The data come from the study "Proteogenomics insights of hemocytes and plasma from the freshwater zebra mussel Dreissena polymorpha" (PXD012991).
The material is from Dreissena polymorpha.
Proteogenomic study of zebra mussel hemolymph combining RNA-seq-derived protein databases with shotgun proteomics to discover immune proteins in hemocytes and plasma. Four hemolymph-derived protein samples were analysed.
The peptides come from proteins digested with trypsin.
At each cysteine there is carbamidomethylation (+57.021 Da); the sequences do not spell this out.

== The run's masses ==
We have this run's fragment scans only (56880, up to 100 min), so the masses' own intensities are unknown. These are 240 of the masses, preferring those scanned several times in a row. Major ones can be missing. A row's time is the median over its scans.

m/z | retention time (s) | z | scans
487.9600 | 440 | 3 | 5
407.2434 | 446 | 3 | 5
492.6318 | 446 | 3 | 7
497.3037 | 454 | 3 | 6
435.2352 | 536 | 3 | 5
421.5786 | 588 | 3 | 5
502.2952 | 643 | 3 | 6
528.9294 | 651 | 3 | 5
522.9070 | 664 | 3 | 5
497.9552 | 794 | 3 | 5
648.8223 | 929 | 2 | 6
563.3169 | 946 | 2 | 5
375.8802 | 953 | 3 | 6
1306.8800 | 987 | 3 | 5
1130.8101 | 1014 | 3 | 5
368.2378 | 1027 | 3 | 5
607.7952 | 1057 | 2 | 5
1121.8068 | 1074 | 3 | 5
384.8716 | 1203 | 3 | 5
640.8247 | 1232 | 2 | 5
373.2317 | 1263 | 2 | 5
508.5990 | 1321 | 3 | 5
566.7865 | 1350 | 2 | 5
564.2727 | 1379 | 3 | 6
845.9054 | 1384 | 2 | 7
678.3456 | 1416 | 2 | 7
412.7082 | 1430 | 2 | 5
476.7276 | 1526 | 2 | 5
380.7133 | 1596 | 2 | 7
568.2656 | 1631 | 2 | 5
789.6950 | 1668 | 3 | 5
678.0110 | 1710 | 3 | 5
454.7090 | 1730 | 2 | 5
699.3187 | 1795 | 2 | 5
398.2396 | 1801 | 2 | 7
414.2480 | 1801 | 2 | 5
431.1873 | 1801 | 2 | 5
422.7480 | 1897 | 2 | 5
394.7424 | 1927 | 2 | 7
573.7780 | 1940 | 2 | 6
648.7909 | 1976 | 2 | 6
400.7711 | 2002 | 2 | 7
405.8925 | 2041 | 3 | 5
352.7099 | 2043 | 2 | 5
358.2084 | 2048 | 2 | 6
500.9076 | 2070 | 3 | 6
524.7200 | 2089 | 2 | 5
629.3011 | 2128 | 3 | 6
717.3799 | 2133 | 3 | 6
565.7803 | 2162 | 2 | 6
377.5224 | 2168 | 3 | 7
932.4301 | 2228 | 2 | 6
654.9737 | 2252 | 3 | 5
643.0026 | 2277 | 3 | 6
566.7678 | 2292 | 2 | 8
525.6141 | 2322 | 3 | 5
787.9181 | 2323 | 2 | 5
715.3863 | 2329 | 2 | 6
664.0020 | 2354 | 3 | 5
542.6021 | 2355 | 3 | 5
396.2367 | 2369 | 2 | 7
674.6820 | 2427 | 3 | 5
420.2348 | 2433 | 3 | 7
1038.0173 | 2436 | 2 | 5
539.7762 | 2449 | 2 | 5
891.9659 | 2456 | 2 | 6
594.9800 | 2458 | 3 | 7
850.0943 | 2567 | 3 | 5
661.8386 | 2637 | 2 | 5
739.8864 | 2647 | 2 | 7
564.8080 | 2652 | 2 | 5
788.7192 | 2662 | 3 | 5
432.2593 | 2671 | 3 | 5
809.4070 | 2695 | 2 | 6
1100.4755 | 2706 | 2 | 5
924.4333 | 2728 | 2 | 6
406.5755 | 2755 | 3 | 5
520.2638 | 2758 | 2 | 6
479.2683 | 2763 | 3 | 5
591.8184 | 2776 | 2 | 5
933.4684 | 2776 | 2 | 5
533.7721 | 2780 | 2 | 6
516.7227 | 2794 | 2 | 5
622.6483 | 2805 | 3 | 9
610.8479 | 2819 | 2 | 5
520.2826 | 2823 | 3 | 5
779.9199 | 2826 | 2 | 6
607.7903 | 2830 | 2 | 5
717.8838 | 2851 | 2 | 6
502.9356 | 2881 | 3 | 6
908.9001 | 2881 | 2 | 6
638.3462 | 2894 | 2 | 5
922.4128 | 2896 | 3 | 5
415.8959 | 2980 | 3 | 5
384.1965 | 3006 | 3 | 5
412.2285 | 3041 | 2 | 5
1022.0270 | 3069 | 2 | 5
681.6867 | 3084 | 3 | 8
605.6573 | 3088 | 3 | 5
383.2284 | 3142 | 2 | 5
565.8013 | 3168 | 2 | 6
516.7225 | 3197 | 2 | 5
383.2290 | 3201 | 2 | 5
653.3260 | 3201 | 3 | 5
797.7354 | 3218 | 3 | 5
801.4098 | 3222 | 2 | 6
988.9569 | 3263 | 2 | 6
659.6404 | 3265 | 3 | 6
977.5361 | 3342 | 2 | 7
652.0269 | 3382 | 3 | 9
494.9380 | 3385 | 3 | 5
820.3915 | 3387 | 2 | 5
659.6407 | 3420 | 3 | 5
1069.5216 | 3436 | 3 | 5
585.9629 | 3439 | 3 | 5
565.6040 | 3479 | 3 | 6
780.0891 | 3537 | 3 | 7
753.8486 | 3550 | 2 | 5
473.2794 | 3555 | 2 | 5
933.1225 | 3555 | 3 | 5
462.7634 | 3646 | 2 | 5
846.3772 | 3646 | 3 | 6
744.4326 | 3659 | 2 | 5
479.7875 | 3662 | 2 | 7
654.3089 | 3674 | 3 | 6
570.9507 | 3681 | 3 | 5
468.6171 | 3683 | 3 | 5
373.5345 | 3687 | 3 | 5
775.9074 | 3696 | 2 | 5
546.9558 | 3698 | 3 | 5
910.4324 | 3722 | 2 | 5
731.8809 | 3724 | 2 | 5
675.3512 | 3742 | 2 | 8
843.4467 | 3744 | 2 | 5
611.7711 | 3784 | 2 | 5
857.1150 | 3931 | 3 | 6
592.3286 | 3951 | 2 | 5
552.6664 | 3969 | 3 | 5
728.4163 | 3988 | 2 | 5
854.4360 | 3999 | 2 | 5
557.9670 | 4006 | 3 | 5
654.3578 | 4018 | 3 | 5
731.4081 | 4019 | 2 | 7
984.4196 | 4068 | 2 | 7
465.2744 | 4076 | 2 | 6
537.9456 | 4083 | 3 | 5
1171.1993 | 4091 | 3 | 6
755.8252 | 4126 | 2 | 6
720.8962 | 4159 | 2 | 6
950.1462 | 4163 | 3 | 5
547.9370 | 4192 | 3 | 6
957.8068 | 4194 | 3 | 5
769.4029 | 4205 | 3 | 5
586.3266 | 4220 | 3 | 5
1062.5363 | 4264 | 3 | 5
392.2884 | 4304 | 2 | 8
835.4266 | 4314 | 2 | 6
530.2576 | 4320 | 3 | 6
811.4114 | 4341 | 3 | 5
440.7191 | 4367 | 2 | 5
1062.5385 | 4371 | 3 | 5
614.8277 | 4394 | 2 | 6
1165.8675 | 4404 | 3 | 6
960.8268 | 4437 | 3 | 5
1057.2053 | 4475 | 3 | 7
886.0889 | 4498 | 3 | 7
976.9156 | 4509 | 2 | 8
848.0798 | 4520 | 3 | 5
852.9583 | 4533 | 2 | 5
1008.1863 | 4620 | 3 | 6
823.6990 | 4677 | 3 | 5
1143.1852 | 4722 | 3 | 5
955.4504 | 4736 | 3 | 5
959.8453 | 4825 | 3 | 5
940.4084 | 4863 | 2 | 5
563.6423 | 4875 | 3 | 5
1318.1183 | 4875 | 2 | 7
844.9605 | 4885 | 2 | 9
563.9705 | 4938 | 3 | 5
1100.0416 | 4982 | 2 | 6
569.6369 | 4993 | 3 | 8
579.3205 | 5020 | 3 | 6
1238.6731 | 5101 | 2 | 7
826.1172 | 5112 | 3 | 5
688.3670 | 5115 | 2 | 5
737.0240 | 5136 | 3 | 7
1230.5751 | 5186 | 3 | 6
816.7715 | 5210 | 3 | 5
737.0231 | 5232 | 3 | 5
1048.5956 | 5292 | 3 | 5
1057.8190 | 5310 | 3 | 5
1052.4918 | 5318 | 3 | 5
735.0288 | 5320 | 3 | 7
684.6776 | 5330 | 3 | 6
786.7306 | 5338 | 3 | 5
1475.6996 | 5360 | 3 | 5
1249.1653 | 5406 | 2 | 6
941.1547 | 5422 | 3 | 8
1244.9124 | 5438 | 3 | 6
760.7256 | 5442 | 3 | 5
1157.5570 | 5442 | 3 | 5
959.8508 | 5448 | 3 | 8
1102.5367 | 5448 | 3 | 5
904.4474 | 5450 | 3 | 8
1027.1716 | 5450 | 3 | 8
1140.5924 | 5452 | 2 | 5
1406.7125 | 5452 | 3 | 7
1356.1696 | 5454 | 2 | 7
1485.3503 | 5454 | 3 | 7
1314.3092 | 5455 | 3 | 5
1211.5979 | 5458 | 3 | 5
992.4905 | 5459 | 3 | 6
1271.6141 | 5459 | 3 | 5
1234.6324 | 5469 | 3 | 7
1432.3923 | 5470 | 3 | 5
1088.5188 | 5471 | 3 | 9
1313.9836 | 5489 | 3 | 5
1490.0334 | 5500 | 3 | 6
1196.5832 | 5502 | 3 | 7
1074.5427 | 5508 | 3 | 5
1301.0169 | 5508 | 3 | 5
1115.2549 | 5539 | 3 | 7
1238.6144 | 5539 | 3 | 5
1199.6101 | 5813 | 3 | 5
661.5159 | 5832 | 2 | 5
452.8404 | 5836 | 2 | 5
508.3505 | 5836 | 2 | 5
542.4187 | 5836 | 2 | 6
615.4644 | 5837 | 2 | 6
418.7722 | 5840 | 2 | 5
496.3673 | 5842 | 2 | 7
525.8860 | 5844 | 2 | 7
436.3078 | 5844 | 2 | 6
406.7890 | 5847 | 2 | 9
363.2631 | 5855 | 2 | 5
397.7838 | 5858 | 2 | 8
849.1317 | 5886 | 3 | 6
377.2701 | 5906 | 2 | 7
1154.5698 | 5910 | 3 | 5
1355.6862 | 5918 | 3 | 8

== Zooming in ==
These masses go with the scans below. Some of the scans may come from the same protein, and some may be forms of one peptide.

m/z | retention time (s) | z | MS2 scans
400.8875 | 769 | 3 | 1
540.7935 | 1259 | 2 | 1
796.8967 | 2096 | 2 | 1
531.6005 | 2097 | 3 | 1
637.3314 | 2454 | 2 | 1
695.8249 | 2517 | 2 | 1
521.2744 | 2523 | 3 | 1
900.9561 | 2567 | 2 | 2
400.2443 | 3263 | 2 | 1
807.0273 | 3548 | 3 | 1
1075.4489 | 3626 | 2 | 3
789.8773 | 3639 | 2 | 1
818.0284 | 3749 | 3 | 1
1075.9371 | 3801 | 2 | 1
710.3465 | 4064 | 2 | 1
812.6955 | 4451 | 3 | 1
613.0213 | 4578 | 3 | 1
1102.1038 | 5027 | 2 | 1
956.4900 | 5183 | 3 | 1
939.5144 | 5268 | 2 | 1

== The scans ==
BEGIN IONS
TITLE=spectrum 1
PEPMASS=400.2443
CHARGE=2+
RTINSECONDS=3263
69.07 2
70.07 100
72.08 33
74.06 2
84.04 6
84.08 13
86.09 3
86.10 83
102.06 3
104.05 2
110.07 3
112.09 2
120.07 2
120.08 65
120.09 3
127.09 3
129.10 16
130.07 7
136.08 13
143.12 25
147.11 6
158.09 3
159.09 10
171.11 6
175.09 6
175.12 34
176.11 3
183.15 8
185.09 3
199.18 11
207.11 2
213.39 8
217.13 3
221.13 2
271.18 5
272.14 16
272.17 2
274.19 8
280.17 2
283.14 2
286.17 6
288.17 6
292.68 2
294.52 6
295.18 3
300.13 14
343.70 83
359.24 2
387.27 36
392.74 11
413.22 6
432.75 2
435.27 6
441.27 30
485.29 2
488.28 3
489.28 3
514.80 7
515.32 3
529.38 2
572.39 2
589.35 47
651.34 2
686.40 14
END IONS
Fragment annotation: no ion series assigned
Putative peptide: not identified

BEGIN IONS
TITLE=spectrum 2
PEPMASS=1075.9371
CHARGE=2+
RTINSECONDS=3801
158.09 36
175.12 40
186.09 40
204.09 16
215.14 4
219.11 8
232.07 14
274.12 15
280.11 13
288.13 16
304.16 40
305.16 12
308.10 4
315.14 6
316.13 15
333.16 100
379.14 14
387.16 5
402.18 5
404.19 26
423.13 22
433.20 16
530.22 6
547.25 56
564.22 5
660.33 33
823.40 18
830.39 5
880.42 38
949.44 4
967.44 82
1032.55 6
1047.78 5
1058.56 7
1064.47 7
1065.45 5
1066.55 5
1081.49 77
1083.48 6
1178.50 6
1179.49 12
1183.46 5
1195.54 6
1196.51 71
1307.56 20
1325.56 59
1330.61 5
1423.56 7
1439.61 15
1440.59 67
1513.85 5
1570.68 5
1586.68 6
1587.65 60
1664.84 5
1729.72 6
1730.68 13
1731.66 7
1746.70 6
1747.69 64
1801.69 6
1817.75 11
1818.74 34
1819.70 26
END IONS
Fragment annotation:
- y1 +R, 175.12
- y2 +E, 304.16
- y3 +E, 433.20
- y4 +N, 547.25
- y5 +I, 660.33
- y6 +Y, 823.40
- y7 +G, 880.42
- y8 +S, 967.44
- y9 +N, 1081.49
- y10 +N(+0.98), 1196.51
- y11 +E, 1325.56
- y12 +D, 1440.59
- y13 +F, 1587.65
- y14 +C, 1747.69
- y15 +A, 1818.74
- b2 +NA, 186.09
- b3 +F, 333.16
- b4 +A, 404.19
- b5 +C, 564.22
- y4-NH3, 530.22
- y8-H2O, 949.44
- y9-NH3, 1064.47
- y10-H2O, 1178.50
- y10-NH3, 1179.49
- y11-H2O, 1307.56
- y12-NH3, 1423.56
- y15-NH3, 1801.69
- b3-H2O, 315.14
- b3-NH3, 316.13
- b4-NH3, 387.16
- a2, 158.09
- a3, 305.16
- int. AF, 219.11
- int. AC, 232.07
- int. CF-CO, 280.11
- int. CF, 308.10
- int. FAC, 379.14
- int. CFD, 423.13
Putative peptide: NAFACFDEN(+0.98)NSGYINEER (0.95)
Protein: EF-hand domain-containing protein (DPMN_084397, A0A9D3YE82)

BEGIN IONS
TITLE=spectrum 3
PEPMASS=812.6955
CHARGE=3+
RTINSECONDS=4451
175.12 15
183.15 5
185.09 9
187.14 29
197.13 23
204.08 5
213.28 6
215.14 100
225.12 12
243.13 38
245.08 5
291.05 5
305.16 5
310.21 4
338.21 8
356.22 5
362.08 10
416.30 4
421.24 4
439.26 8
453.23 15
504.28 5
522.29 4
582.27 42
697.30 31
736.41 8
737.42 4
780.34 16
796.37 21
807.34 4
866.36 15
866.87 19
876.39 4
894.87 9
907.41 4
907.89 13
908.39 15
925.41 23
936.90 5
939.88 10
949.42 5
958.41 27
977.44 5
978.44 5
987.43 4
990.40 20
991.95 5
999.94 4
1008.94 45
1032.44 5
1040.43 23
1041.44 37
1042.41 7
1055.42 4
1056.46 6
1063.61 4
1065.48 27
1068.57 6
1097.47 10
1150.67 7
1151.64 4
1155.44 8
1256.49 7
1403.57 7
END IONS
Fragment annotation:
- y1 +R, 175.12
- y3 +MF, 453.23
- y4 +E, 582.27
- y5 +D, 697.30
- y6 +V, 796.37
- y7 +E, 925.41
- y8 +D, 1040.43
- y11 +FTD, 1403.57
- y12^2+ +R, 780.34
- y14^2+ +GD, 866.36
- y15^2+ +M(+15.99), 939.88
- y16^2+ +T, 990.40
- y18^2+ +LT, 1097.47
- b2 +EL, 243.13
- b3 +L, 356.22
- y2-NH3, 305.16
- y7-NH3, 908.39
- y15-CH4SO^2+, 907.89
- y16-CH4SO^2+, 958.41
- y18-CH4SO^2+, 1065.48
- b2-H2O, 225.12
- b3-H2O, 338.21
- b4-H2O, 439.26
- a2, 215.14
- int. DE, 245.08
Putative peptide: ELLTTM(+15.99)GDRFTDDEVDEMFR (0.99)
Protein: EF-hand domain-containing protein (DPMN_084397, A0A9D3YE82)

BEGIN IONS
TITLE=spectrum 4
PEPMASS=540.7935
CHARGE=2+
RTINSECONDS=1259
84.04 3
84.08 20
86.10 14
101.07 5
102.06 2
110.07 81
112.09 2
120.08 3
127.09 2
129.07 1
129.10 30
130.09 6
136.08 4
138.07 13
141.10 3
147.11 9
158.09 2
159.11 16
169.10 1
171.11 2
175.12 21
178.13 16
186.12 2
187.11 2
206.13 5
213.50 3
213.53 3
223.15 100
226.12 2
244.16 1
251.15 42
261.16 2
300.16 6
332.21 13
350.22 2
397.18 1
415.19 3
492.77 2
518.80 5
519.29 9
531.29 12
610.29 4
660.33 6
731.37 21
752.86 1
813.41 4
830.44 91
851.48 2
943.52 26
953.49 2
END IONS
Fragment annotation:
- y1 +R, 175.12
- y4 +VQE, 531.29
- y5 +E, 660.33
- y6 +A, 731.37
- y7 +V, 830.44
- y8 +I, 943.52
- b2 +HI, 251.15
- b3 +V, 350.22
- y1-NH3, 158.09
- y3-NH3, 415.19
- y7-NH3, 813.41
- b3-H2O, 332.21
- a2, 223.15
- int. VA, 171.11
- int. VAE, 300.16
- Imm-E-H2O, 84.04
- Imm-L/I, 86.10
- Imm-Q, 101.07
- Imm-E, 102.06
- Imm-H, 110.07
- Imm-R-NH3, 112.09
Putative peptide: HIVAEVQER (0.99)
Protein: von Willebrand factor A domain-containing protein 5A-like (DPMN_108447, A0A9D4K8V2)

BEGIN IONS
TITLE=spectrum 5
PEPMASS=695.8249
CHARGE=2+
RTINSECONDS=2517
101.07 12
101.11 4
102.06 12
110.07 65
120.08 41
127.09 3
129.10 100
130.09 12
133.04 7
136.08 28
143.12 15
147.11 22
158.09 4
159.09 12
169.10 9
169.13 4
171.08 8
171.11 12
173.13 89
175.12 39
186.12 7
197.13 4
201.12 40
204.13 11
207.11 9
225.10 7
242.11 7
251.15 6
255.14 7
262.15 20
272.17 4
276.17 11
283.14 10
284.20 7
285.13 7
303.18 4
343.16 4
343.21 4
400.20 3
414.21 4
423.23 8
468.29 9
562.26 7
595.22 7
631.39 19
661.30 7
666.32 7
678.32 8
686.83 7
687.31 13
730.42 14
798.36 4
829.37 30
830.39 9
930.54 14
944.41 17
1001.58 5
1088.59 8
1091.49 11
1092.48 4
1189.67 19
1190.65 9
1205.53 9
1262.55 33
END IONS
Fragment annotation:
- y1 +R, 175.12
- y2 +T, 276.17
- y3 +F, 423.23
- y5 +NE, 666.32
- y7 +DY, 944.41
- y8 +F, 1091.49
- y9 +N, 1205.53
- y10 +G, 1262.55
- b2 +KG, 186.12
- b5 +NFD, 562.26
- y1-NH3, 158.09
- b2-NH3, 169.10
- b3-NH3, 283.14
- a1, 101.11
- a3, 272.17
- precursor-NH3^2+, 687.31
- Imm-E, 102.06
- Imm-F, 120.08
- Imm-Y, 136.08
Putative peptide: KGNFDYNEFTR (0.99)
Protein: EF-hand domain-containing protein (DPMN_084397, A0A9D3YE82)

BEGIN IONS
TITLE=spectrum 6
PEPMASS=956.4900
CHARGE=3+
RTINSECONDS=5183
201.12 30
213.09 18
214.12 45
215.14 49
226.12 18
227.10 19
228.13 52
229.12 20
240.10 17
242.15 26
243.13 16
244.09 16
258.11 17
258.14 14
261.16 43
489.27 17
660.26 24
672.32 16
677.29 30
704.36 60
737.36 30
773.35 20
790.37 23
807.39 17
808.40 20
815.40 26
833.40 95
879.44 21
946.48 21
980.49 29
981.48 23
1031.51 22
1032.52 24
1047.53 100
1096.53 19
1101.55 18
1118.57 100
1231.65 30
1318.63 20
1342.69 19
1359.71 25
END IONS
Fragment annotation:
- y2 +NK, 261.16
- y4 +DL, 489.27
- y6 +NT, 704.36
- y7 +E, 833.40
- y8 +I, 946.48
- y9 +T, 1047.53
- y10 +A, 1118.57
- y11 +L, 1231.65
- y12 +Q, 1359.71
- b2 +NV, 214.12
- b6, 677.29
- b7 +I, 790.37
- b9 +QI, 1031.51
- y10-NH3, 1101.55
- y12-NH3, 1342.69
- b6-NH3, 660.26
- b7-NH3, 773.35
- int. IS, 201.12
- int. TI, 215.14
- int. VQ, 228.13
- int. DL, 229.12
- int. IQ, 242.15
- int. IE, 243.13
- int. EN, 244.09
- b9 13C, 1032.52
Putative peptide: NVADNYIQISSGFVQLATIENTDLNK (0.99)
Protein: Sorting nexin/Vps5-like C-terminal domain-containing protein (DPMN_098889, A0A9D4R6S2)

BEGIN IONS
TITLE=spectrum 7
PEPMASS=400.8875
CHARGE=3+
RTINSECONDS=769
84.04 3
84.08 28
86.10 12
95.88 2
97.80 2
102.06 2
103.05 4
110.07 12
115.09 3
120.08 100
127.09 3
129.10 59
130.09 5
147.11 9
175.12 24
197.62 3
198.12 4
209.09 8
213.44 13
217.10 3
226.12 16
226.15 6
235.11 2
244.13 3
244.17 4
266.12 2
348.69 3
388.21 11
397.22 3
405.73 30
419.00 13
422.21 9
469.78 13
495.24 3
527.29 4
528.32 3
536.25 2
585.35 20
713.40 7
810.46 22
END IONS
Fragment annotation:
- y1 +R, 175.12
- y4 +PQK, 528.32
- y5 +G, 585.35
- y6 +Q, 713.40
- y7 +P, 810.46
- y7^2+, 405.73
- y8^2+ +K, 469.78
- y9^2+ +D, 527.29
- y6-NH3^2+, 348.69
- y7-NH3^2+, 397.22
- a2, 235.11
- int. PQ-CO, 198.12
- int. PQ, 226.12
- int. KP, 226.15
- int. DK, 244.13
- Imm-Q-NH3, 84.04
- Imm-K-NH3, 84.08
- Imm-F, 120.08
Putative peptide: FDKPQGPQKR (0.99)
Protein: ADF-H domain-containing protein (DPMN_129831, A0A9D4K0W8)

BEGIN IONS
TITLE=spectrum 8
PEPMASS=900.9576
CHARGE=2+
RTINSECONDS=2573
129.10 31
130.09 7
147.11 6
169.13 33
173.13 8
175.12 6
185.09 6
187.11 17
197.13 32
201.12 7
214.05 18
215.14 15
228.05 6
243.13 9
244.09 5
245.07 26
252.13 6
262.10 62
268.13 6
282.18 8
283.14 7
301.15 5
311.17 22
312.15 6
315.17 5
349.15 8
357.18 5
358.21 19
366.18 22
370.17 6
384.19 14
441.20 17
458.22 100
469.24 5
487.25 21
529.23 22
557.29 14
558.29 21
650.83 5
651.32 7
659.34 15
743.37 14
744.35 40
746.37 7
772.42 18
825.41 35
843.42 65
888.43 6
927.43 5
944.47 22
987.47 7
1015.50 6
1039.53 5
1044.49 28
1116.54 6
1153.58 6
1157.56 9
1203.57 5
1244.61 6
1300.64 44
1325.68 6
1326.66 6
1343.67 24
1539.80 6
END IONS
Fragment annotation:
- y2 +NE, 262.10
- y4 +PV, 458.22
- y5 +V, 557.29
- y7 +SK, 772.42
- y9 +GD, 944.47
- y10 +A, 1015.50
- y11 +T, 1116.54
- y12 +S, 1203.57
- y13 +P, 1300.64
- y13^2+, 650.83
- b2 +VS, 187.11
- b14, 1244.61
- b15 +V, 1343.67
- b17 +PV, 1539.80
- y2-H2O, 244.09
- y2-NH3, 245.07
- y4-NH3, 441.20
- y9-NH3, 927.43
- b3-H2O, 282.18
- b15-H2O, 1325.68
- b15-NH3, 1326.66
- int. PVN, 311.17
- int. SIGG, 315.17
- int. PSTA, 357.18
- int. PSTAGD, 529.23
- y13^2+ 13C, 651.32
Putative peptide: VSIGGSPSTAGDSKVPVNE (0.90)
Protein: Uncharacterized protein (DPMN_150834, A0A9D4J6Q1)

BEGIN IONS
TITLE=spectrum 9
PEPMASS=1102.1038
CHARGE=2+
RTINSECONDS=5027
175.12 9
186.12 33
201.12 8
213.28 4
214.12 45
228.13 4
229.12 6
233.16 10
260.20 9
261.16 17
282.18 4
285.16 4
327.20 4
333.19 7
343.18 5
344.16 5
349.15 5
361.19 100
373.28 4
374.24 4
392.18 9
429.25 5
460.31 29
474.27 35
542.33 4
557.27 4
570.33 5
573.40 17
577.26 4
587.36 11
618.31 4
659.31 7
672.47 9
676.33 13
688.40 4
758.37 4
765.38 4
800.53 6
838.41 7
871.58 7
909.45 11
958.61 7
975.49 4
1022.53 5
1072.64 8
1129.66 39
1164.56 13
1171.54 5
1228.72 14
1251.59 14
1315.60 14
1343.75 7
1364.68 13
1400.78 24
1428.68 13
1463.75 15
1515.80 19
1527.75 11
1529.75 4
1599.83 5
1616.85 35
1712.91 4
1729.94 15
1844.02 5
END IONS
Fragment annotation:
- y2 +IK, 260.20
- y3 +L, 373.28
- y4 +S, 460.31
- y5 +I, 573.40
- y6 +V, 672.47
- y7 +Q, 800.53
- y9 +SA, 958.61
- y10 +N, 1072.64
- y11 +G, 1129.66
- y12 +V, 1228.72
- y13 +D, 1343.75
- y14 +G, 1400.78
- y15 +D, 1515.80
- y16 +T, 1616.85
- y17 +L, 1729.94
- b2 +NV, 214.12
- b3 +F, 361.19
- b4 +L, 474.27
- b5 +L, 587.36
- b6 +T, 688.40
- b9 +DGD, 975.49
- y16-NH3, 1599.83
- y17-NH3, 1712.91
- b3-H2O, 343.18
- b3-NH3, 344.16
- b5-NH3, 570.33
- a2, 186.12
- a3, 333.19
- int. IS, 201.12
- int. QV, 228.13
- int. FL-CO, 233.16
- int. FL, 261.16
- int. FLL, 374.24
Putative peptide: NVFLLTDGDVGNSAQVISLIK (0.99)
Protein: von Willebrand factor A domain-containing protein 5A-like (DPMN_108447, A0A9D4K8V2)
Likely co-fragmented peptide: DLYANVVLSGGTTM(+15.99)FSGIADR (2+), giving y1 175.12, b2 229.12, b3 392.18, b5 577.26, b6 676.33, y7 765.38, y11 1171.54, y13 1315.60, y14 1428.68, y15 1527.75

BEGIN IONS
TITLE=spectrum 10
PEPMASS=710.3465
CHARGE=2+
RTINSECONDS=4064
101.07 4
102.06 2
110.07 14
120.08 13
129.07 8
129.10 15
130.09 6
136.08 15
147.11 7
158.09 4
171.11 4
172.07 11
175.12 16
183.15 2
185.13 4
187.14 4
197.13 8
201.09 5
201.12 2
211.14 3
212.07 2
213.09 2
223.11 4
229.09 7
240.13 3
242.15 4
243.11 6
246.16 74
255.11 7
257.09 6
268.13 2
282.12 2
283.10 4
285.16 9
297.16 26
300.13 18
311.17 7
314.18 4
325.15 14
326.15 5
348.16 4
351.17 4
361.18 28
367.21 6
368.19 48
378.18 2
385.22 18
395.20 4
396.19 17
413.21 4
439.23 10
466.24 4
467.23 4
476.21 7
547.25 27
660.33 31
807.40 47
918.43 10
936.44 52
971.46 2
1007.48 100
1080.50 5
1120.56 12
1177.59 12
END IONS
Fragment annotation:
- y1 +R, 175.12
- y2 +A, 246.16
- y3 +D, 361.18
- y4 +D, 476.21
- y5 +A, 547.25
- y6 +I, 660.33
- y7 +F, 807.40
- y8 +E, 936.44
- y9 +A, 1007.48
- y10 +L, 1120.56
- y11 +G, 1177.59
- b2 +AG, 129.07
- b3 +N, 243.11
- b4 +G, 300.13
- b5 +L, 413.21
- y1-NH3, 158.09
- y8-H2O, 918.43
- b4-H2O, 282.12
- b4-NH3, 283.10
- b5-H2O, 395.20
- b5-NH3, 396.19
- b6-H2O, 466.24
- b6-NH3, 467.23
- a2, 101.07
- a5, 385.22
- int. GL, 171.11
- int. GN, 172.07
- int. LA, 185.13
- int. AE, 201.09
- int. GNG, 229.09
- int. GLA, 242.15
- int. NGL, 285.16
- int. AEF, 348.16
- Imm-E, 102.06
- Imm-F, 120.08
Putative peptide: AGNGLAEFIADDAR (0.99)
Protein: von Willebrand factor A domain-containing protein 5A-like (DPMN_108447, A0A9D4K8V2)

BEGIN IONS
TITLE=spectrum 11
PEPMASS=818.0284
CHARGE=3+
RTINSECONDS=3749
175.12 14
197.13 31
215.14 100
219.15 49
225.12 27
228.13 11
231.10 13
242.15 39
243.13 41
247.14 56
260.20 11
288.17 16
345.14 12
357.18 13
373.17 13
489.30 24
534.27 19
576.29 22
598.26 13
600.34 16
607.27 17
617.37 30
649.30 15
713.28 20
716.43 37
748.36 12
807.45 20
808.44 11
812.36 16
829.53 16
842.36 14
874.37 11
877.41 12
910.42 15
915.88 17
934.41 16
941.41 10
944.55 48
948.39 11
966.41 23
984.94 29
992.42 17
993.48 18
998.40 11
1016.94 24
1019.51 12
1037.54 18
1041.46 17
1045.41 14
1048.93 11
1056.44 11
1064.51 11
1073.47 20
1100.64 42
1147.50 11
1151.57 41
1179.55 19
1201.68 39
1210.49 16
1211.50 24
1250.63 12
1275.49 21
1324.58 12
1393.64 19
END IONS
Compared with scan 3, this peptide measures about 16.00 Da heavier. Recurring here: that scan's b2 and y1. Shifted by that mass: scan 3's y4 to 598.26, y5 to 713.28, y6 to 812.36, y7 to 941.41, y8 to 1056.44.
Fragment annotation:
- y1 +R, 175.12
- y4 +EM(+15.99)F, 598.26
- y5 +D, 713.28
- y6 +V, 812.36
- y7 +E, 941.41
- y8 +D, 1056.44
- y14^2+, 874.37
- y16^2+ +TM(+15.99), 998.40
- y17^2+ +T, 1048.93
- b2 +EL, 243.13
- b8, 877.41
- b17^2+, 992.42
- y6-CH4SO, 748.36
- y14-CH4SO^2+, 842.36
- y16-CH4SO^2+, 966.41
- b2-H2O, 225.12
- a2, 215.14
Putative peptide: ELLTTM(+15.99)GDRFTDDEVDEM(+15.99)FR (0.99)
Protein: EF-hand domain-containing protein (DPMN_084397, A0A9D3YE82)
Likely co-fragmented peptide: LQVEHTVTENVTGVDLVQTQIK (3+), giving b2 242.15, y2 260.20, y4 489.30, y6 716.43, b10 1151.57, y11 1201.68, b11 1250.63

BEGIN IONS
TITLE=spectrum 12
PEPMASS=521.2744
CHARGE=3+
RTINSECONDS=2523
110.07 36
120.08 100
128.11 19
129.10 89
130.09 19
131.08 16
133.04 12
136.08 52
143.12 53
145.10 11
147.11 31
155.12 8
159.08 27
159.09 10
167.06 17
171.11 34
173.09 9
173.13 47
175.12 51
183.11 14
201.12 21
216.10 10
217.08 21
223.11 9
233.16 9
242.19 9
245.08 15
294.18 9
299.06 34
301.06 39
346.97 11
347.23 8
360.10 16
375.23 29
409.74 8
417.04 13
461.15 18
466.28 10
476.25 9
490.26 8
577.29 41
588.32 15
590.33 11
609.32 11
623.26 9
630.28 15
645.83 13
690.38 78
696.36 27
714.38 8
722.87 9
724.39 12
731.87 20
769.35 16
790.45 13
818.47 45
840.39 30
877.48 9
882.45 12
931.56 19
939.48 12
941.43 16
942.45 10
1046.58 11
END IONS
Fragment annotation:
- y1 +R, 175.12
- y3 +TV, 375.23
- y4 +D, 490.26
- y5 +S, 577.29
- y6 +L, 690.38
- y7 +K, 818.47
- y7^2+, 409.74
- y8 +L, 931.56
- y8^2+, 466.28
- y9 +D, 1046.58
- y10^2+ +E, 588.32
- y11^2+ +D, 645.83
- y12^2+ +T, 696.36
- y13^2+ +A, 731.87
- b2 +VA, 171.11
- y13-H2O^2+, 722.87
- a2, 143.12
- int. DED, 360.10
- int. TDED, 461.15
Putative peptide: VATDEDLKLSDTVR (0.99)
Protein: Sorting nexin/Vps5-like C-terminal domain-containing protein (DPMN_098889, A0A9D4R6S2)

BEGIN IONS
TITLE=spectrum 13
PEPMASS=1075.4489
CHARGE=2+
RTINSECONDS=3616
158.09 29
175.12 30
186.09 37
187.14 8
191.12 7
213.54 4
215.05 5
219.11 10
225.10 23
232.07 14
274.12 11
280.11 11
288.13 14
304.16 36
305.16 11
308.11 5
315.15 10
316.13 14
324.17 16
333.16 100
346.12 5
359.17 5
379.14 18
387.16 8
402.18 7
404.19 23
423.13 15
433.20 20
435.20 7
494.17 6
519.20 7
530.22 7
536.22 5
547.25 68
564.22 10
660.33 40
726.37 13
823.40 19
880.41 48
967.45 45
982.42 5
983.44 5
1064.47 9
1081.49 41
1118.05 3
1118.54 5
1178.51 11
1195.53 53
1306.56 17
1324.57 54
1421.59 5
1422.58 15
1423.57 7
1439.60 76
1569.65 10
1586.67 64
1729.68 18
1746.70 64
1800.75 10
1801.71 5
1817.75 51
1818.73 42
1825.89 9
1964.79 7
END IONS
Against scan 2, this peptide measures about 0.98 Da lighter. Recurring here: that scan's y2, y3, y4, y5, y6, y7, y8 and y9. Moved by the same mass: that scan's y10 to 1195.53, y11 to 1324.57, y12 to 1439.60, y13 to 1586.67, y14 to 1746.70.
Fragment annotation:
- y1 +R, 175.12
- y2 +E, 304.16
- y3 +E, 433.20
- y4 +N, 547.25
- y5 +I, 660.33
- y6 +Y, 823.40
- y7 +G, 880.41
- y8 +S, 967.45
- y9 +N, 1081.49
- y10 +N, 1195.53
- y11 +E, 1324.57
- y12 +D, 1439.60
- y13 +F, 1586.67
- y14 +C, 1746.70
- y15 +A, 1817.75
- y16 +F, 1964.79
- b2 +NA, 186.09
- b3 +F, 333.16
- b4 +A, 404.19
- b5 +C, 564.22
- y4-NH3, 530.22
- y9-NH3, 1064.47
- y10-NH3, 1178.51
- y11-H2O, 1306.56
- y12-H2O, 1421.59
- y12-NH3, 1422.58
- y13-NH3, 1569.65
- y14-NH3, 1729.68
- b3-H2O, 315.15
- b3-NH3, 316.13
- b4-NH3, 387.16
- a2, 158.09
- a3, 305.16
- int. AF-CO, 191.12
- int. AF, 219.11
- int. AC, 232.07
- int. CF-CO, 280.11
- int. CF, 308.11
- int. FAC, 379.14
- int. CFD, 423.13
- int. ACFD, 494.17
Putative peptide: NAFACFDENNSGYINEER (0.99)
Protein: EF-hand domain-containing protein (DPMN_084397, A0A9D3YE82)

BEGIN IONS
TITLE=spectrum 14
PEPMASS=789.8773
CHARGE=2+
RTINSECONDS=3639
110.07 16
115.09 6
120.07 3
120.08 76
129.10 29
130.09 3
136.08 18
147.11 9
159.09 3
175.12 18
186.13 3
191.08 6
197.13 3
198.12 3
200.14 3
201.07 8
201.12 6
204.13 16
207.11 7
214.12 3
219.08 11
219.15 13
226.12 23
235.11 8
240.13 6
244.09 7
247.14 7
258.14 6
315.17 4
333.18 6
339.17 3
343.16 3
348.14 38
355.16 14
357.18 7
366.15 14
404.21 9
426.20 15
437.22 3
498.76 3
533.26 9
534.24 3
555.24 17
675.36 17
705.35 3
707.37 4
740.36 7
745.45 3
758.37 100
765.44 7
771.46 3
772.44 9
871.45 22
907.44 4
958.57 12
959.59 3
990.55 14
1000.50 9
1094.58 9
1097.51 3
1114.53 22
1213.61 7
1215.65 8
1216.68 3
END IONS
Fragment annotation: no ion series assigned
Putative peptide: unidentified

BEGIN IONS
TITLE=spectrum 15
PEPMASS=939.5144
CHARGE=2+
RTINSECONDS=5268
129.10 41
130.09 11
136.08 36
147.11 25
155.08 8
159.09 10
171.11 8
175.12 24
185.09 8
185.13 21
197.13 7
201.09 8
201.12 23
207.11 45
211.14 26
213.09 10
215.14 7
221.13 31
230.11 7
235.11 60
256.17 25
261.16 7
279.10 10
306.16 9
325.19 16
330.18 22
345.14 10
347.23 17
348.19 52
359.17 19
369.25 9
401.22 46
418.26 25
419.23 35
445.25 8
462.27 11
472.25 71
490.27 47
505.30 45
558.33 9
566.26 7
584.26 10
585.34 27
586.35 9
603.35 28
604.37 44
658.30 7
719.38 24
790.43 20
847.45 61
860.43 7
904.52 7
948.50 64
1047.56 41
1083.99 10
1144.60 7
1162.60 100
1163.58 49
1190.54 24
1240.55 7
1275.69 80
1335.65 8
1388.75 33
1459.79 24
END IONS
Fragment annotation:
- y1 +K, 147.11
- y3 +TV, 347.23
- y4 +A, 418.26
- y5 +S, 505.30
- y6 +V, 604.37
- y7 +D, 719.38
- y8 +A, 790.43
- y9 +G, 847.45
- y10 +T, 948.50
- y11 +V, 1047.56
- y12 +D, 1162.60
- y13 +I, 1275.69
- y14 +L, 1388.75
- y15 +A, 1459.79
- b2 +SF, 235.11
- b3 +L, 348.19
- b4 +A, 419.23
- b5 +A, 490.27
- b6 +L, 603.35
- y1-H2O, 129.10
- y1-NH3, 130.09
- y6-H2O, 586.35
- y12-H2O, 1144.60
- b3-H2O, 330.18
- b4-H2O, 401.22
- b5-H2O, 472.25
- b6-H2O, 585.34
- a2, 207.11
- a5, 462.27
- int. LA, 185.13
- int. VT, 201.12
- int. TGA, 230.11
- int. LAA, 256.17
- int. FL, 261.16
- int. TGAD, 345.14
- int. LAAL, 369.25
Putative peptide: SFLAALIDVTGADVSATVK (0.99)
Protein: Uncharacterized protein (DPMN_097157, A0A9D4R5G6)

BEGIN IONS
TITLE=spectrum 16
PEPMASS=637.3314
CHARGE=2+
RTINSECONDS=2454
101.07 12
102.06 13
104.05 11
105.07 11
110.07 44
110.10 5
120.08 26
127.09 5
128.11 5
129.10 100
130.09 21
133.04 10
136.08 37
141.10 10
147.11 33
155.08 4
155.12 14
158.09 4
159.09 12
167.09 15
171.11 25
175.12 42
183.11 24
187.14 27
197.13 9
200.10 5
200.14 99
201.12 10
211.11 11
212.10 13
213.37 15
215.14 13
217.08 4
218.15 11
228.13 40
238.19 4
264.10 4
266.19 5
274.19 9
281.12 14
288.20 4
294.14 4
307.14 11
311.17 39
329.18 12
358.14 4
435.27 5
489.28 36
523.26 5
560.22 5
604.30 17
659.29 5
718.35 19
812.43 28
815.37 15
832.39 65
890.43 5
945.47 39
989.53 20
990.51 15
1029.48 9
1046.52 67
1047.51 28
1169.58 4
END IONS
Fragment annotation:
- y1 +R, 175.12
- y4 +SLN, 489.28
- y5 +D, 604.30
- y6 +N, 718.35
- y7 +N, 832.39
- y8 +I, 945.47
- y9 +T, 1046.52
- b2 +NL, 228.13
- b3 +T, 329.18
- y1-NH3, 158.09
- y5-NH3^2+, 294.14
- y7-NH3, 815.37
- b2-NH3, 211.11
- b3-H2O, 311.17
- a2, 200.14
- int. SL-H2O, 183.11
- int. LT-CO, 187.14
- int. LT-H2O, 197.13
- int. SL, 201.12
- int. LT, 215.14
Putative peptide: NLTINNDSLNR (0.98)
Protein: Uncharacterized protein (DPMN_034503, A0A9D4RJU1)

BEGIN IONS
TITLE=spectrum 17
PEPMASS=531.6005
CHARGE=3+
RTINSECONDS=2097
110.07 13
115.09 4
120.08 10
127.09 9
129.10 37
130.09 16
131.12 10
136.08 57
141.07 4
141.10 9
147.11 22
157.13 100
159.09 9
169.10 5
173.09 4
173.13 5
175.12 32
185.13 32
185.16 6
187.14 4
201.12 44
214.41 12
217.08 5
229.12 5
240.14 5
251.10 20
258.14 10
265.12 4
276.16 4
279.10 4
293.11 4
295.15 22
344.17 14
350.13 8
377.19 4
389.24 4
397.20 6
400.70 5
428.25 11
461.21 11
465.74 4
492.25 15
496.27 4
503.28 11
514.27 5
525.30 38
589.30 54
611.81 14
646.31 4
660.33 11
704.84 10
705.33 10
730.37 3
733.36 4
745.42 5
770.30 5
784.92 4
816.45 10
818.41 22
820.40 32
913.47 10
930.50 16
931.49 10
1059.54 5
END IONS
Fragment annotation:
- y1 +K, 147.11
- y2 +E, 276.16
- y3 +L, 389.24
- y4 +N, 503.28
- y6 +NK, 745.42
- y7 +A, 816.45
- y8 +N, 930.50
- y9 +E, 1059.54
- y10^2+ +Y, 611.81
- y12^2+ +AD, 704.84
- b2 +AL, 185.13
- y1-H2O, 129.10
- y1-NH3, 130.09
- y2-H2O, 258.14
- y8-NH3, 913.47
- a2, 157.13
- int. ADY, 350.13
- Imm-Y, 136.08
Putative peptide: ALADYENANKNLEK (0.99)
Protein: Sorting nexin/Vps5-like C-terminal domain-containing protein (DPMN_098889, A0A9D4R6S2)
Likely co-fragmented peptide: M(+15.99)QKEITALAPPTM(+15.99)K (3+), giving y4 492.25, y5 589.30, y6 660.33, b7 818.41, b8 931.49

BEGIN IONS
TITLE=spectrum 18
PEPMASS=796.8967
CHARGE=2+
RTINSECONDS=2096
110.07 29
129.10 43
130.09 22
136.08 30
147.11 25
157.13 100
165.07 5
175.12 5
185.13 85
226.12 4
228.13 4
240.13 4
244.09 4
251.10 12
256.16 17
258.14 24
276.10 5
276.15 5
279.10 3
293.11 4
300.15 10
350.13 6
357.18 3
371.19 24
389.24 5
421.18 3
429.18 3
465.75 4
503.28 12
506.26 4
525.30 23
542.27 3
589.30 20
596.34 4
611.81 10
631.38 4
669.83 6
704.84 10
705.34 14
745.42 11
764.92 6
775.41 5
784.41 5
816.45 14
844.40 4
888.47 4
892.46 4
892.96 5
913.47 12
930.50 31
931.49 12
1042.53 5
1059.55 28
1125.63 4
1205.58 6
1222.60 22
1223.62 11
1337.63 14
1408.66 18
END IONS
The same neutral mass as scan 17, in a different charge state and at about the same time. The peaks in common include scan 17's y3, y4, y6, y7, y8, y9, y10^2+ and y12^2+.
Fragment annotation:
- y1 +K, 147.11
- y2 +E, 276.15
- y3 +L, 389.24
- y4 +N, 503.28
- y5 +K, 631.38
- y6 +N, 745.42
- y7 +A, 816.45
- y8 +N, 930.50
- y8^2+, 465.75
- y9 +E, 1059.55
- y10 +Y, 1222.60
- y10^2+, 611.81
- y11 +D, 1337.63
- y12 +A, 1408.66
- y12^2+, 704.84
- b2 +AL, 185.13
- b3 +A, 256.16
- b4 +D, 371.19
- y1-H2O, 129.10
- y1-NH3, 130.09
- y2-H2O, 258.14
- y8-NH3, 913.47
- y9-NH3, 1042.53
- y10-NH3, 1205.58
- a2, 157.13
- int. NL, 228.13
- int. EN, 244.09
- int. DY-CO, 251.10
- int. DY, 279.10
- int. YE, 293.11
- int. LAD, 300.15
- int. ADY, 350.13
- int. NLE, 357.18
- Imm-Y, 136.08
- y12^2+ 13C, 705.34
Putative peptide: ALADYENANKNLEK (0.99)
Protein: Sorting nexin/Vps5-like C-terminal domain-containing protein (DPMN_098889, A0A9D4R6S2)

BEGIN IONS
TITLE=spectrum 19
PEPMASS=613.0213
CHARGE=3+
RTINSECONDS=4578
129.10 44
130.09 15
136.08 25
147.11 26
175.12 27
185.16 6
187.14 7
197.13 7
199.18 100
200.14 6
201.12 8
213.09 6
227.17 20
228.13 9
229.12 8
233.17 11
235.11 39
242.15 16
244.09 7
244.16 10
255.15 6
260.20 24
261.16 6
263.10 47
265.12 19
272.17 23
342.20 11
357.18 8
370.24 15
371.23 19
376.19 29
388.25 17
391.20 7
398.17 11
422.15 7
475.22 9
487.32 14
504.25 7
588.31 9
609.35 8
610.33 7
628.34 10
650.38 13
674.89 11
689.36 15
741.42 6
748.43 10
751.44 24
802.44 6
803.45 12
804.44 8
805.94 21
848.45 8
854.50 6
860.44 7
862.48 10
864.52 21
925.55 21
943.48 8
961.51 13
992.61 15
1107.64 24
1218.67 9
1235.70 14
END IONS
Fragment annotation:
- y1 +K, 147.11
- y2 +L, 260.20
- y3 +Q, 388.25
- y4 +V, 487.32
- y4^2+, 244.16
- y5 +Y, 650.38
- y6 +T, 751.44
- y7 +L, 864.52
- y8 +K, 992.61
- y9 +D, 1107.64
- y10 +Q, 1235.70
- y11^2+ +L, 674.89
- y12^2+ +F, 748.43
- y13^2+ +D, 805.94
- y14^2+ +I, 862.48
- b2 +II, 227.17
- b3 +D, 342.20
- y1-H2O, 129.10
- y1-NH3, 130.09
- y3-H2O, 370.24
- y3-NH3, 371.23
- y10-NH3, 1218.67
- y10-H2O^2+, 609.35
- a2, 199.18
- int. VQ-CO, 200.14
- int. ID-CO, 201.12
- int. VQ, 228.13
- int. ID, 229.12
- int. FL-CO, 233.17
- int. DF-CO, 235.11
- int. LQ, 242.15
- int. QD, 244.09
- int. FL, 261.16
- int. DF, 263.10
- int. TY, 265.12
- int. LQD, 357.18
- int. IDF, 376.19
- int. YVQ, 391.20
- Imm-Y, 136.08
Putative peptide: IIDFLQDKLTYVQLK (0.99)
Protein: ADF-H domain-containing protein (DPMN_129831, A0A9D4K0W8)

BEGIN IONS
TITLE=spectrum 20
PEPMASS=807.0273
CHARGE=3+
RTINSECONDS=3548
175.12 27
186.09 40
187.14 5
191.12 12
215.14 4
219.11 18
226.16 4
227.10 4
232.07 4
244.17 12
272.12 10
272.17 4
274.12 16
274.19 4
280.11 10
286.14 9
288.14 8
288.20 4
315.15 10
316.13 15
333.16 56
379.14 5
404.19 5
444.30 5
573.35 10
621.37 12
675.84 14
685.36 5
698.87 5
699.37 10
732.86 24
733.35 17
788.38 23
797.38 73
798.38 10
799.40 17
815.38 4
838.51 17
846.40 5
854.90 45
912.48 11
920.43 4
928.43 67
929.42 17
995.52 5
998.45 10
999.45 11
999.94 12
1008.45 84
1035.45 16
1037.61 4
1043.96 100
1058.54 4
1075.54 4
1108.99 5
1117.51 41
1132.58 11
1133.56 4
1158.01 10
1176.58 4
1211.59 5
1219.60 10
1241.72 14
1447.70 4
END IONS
Against scan 13, the neutral mass is about 269.18 Da heavier. Shared peaks include that scan's b2, b3, b4 and y1. Moved by the same mass: that scan's y2 to 573.35 (y4 here).
Fragment annotation:
- y1 +R, 175.12
- y2 +L, 288.20
- y3 +R, 444.30
- y4 +E, 573.35
- y11^2+, 675.84
- y12^2+ +N, 732.86
- y13^2+ +E, 797.38
- y14^2+ +D, 854.90
- y15^2+ +F, 928.43
- y16^2+ +C, 1008.45
- y17^2+ +A, 1043.96
- y18^2+ +F, 1117.51
- b2 +NA, 186.09
- b3 +F, 333.16
- b4 +A, 404.19
- y5-NH3, 685.36
- y6-NH3, 799.40
- y7-NH3, 912.48
- y9-NH3, 1132.58
- y10-NH3, 1219.60
- y12-NH3, 1447.70
- y13-H2O^2+, 788.38
- y16-NH3^2+, 999.94
- y17-NH3^2+, 1035.45
- y18-NH3^2+, 1108.99
- b3-H2O, 315.15
- b3-NH3, 316.13
- int. AF-CO, 191.12
- int. AF, 219.11
- int. AC, 232.07
- int. FAC, 379.14
Putative peptide: NAFACFDENNSGYINEERLR (0.99)
Protein: EF-hand domain-containing protein (DPMN_084397, A0A9D3YE82)

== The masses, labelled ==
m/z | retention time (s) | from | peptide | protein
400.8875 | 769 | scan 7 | FDKPQGPQKR | ADF-H domain-containing protein (A0A9D4K0W8)
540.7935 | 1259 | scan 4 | HIVAEVQER | von Willebrand factor A domain-containing protein 5A-like (A0A9D4K8V2)
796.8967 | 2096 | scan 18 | ALADYENANKNLEK | Sorting nexin/Vps5-like C-terminal domain-containing protein (A0A9D4R6S2)
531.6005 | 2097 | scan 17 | ALADYENANKNLEK | Sorting nexin/Vps5-like C-terminal domain-containing protein (A0A9D4R6S2)
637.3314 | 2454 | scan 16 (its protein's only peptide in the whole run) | NLTINNDSLNR | Uncharacterized protein (A0A9D4RJU1) (rests on one peptide)
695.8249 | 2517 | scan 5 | KGNFDYNEFTR | EF-hand domain-containing protein (A0A9D3YE82)
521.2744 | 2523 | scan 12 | VATDEDLKLSDTVR | Sorting nexin/Vps5-like C-terminal domain-containing protein (A0A9D4R6S2)
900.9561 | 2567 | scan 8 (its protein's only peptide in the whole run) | VSIGGSPSTAGDSKVPVNE | Uncharacterized protein (A0A9D4J6Q1) (rests on one peptide)
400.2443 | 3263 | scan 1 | no label | -
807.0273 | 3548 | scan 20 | NAFACFDENNSGYINEERLR | EF-hand domain-containing protein (A0A9D3YE82)
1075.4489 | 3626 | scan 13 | NAFACFDENNSGYINEER | EF-hand domain-containing protein (A0A9D3YE82)
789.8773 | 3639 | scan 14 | no label | -
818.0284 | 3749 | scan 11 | ELLTTM(+15.99)GDRFTDDEVDEM(+15.99)FR | EF-hand domain-containing protein (A0A9D3YE82)
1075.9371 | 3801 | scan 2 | NAFACFDEN(+0.98)NSGYINEER | EF-hand domain-containing protein (A0A9D3YE82)
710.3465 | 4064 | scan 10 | AGNGLAEFIADDAR | von Willebrand factor A domain-containing protein 5A-like (A0A9D4K8V2)
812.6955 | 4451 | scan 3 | ELLTTM(+15.99)GDRFTDDEVDEMFR | EF-hand domain-containing protein (A0A9D3YE82)
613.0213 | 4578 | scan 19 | IIDFLQDKLTYVQLK | ADF-H domain-containing protein (A0A9D4K0W8)
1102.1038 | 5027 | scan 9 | NVFLLTDGDVGNSAQVISLIK | von Willebrand factor A domain-containing protein 5A-like (A0A9D4K8V2)
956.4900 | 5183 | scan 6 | NVADNYIQISSGFVQLATIENTDLNK | Sorting nexin/Vps5-like C-terminal domain-containing protein (A0A9D4R6S2)
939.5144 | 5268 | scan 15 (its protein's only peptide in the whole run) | SFLAALIDVTGADVSATVK | Uncharacterized protein (A0A9D4R5G6) (rests on one peptide)

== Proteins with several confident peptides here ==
- Scans 2, 3, 5, 11, 13 and 20: 4 peptides of EF-hand domain-containing protein (DPMN_084397, A0A9D3YE82). These scans cover residues 106-145 and 151-161 of its 172 residues.
- Scans 4, 9 and 10: 3 peptides of von Willebrand factor A domain-containing protein 5A-like (DPMN_108447, A0A9D4K8V2). These scans cover residues 84-92, 384-404 and 432-445 of its 675 residues.
- Scans 6, 12, 17 and 18: 3 peptides of Sorting nexin/Vps5-like C-terminal domain-containing protein (DPMN_098889, A0A9D4R6S2). These scans cover residues 68-93, 112-125 and 144-157 of its 234 residues.
- Scans 7 and 19: 2 peptides of ADF-H domain-containing protein (DPMN_129831, A0A9D4K0W8). These scans cover residues 92-106 and 225-234 of its 433 residues.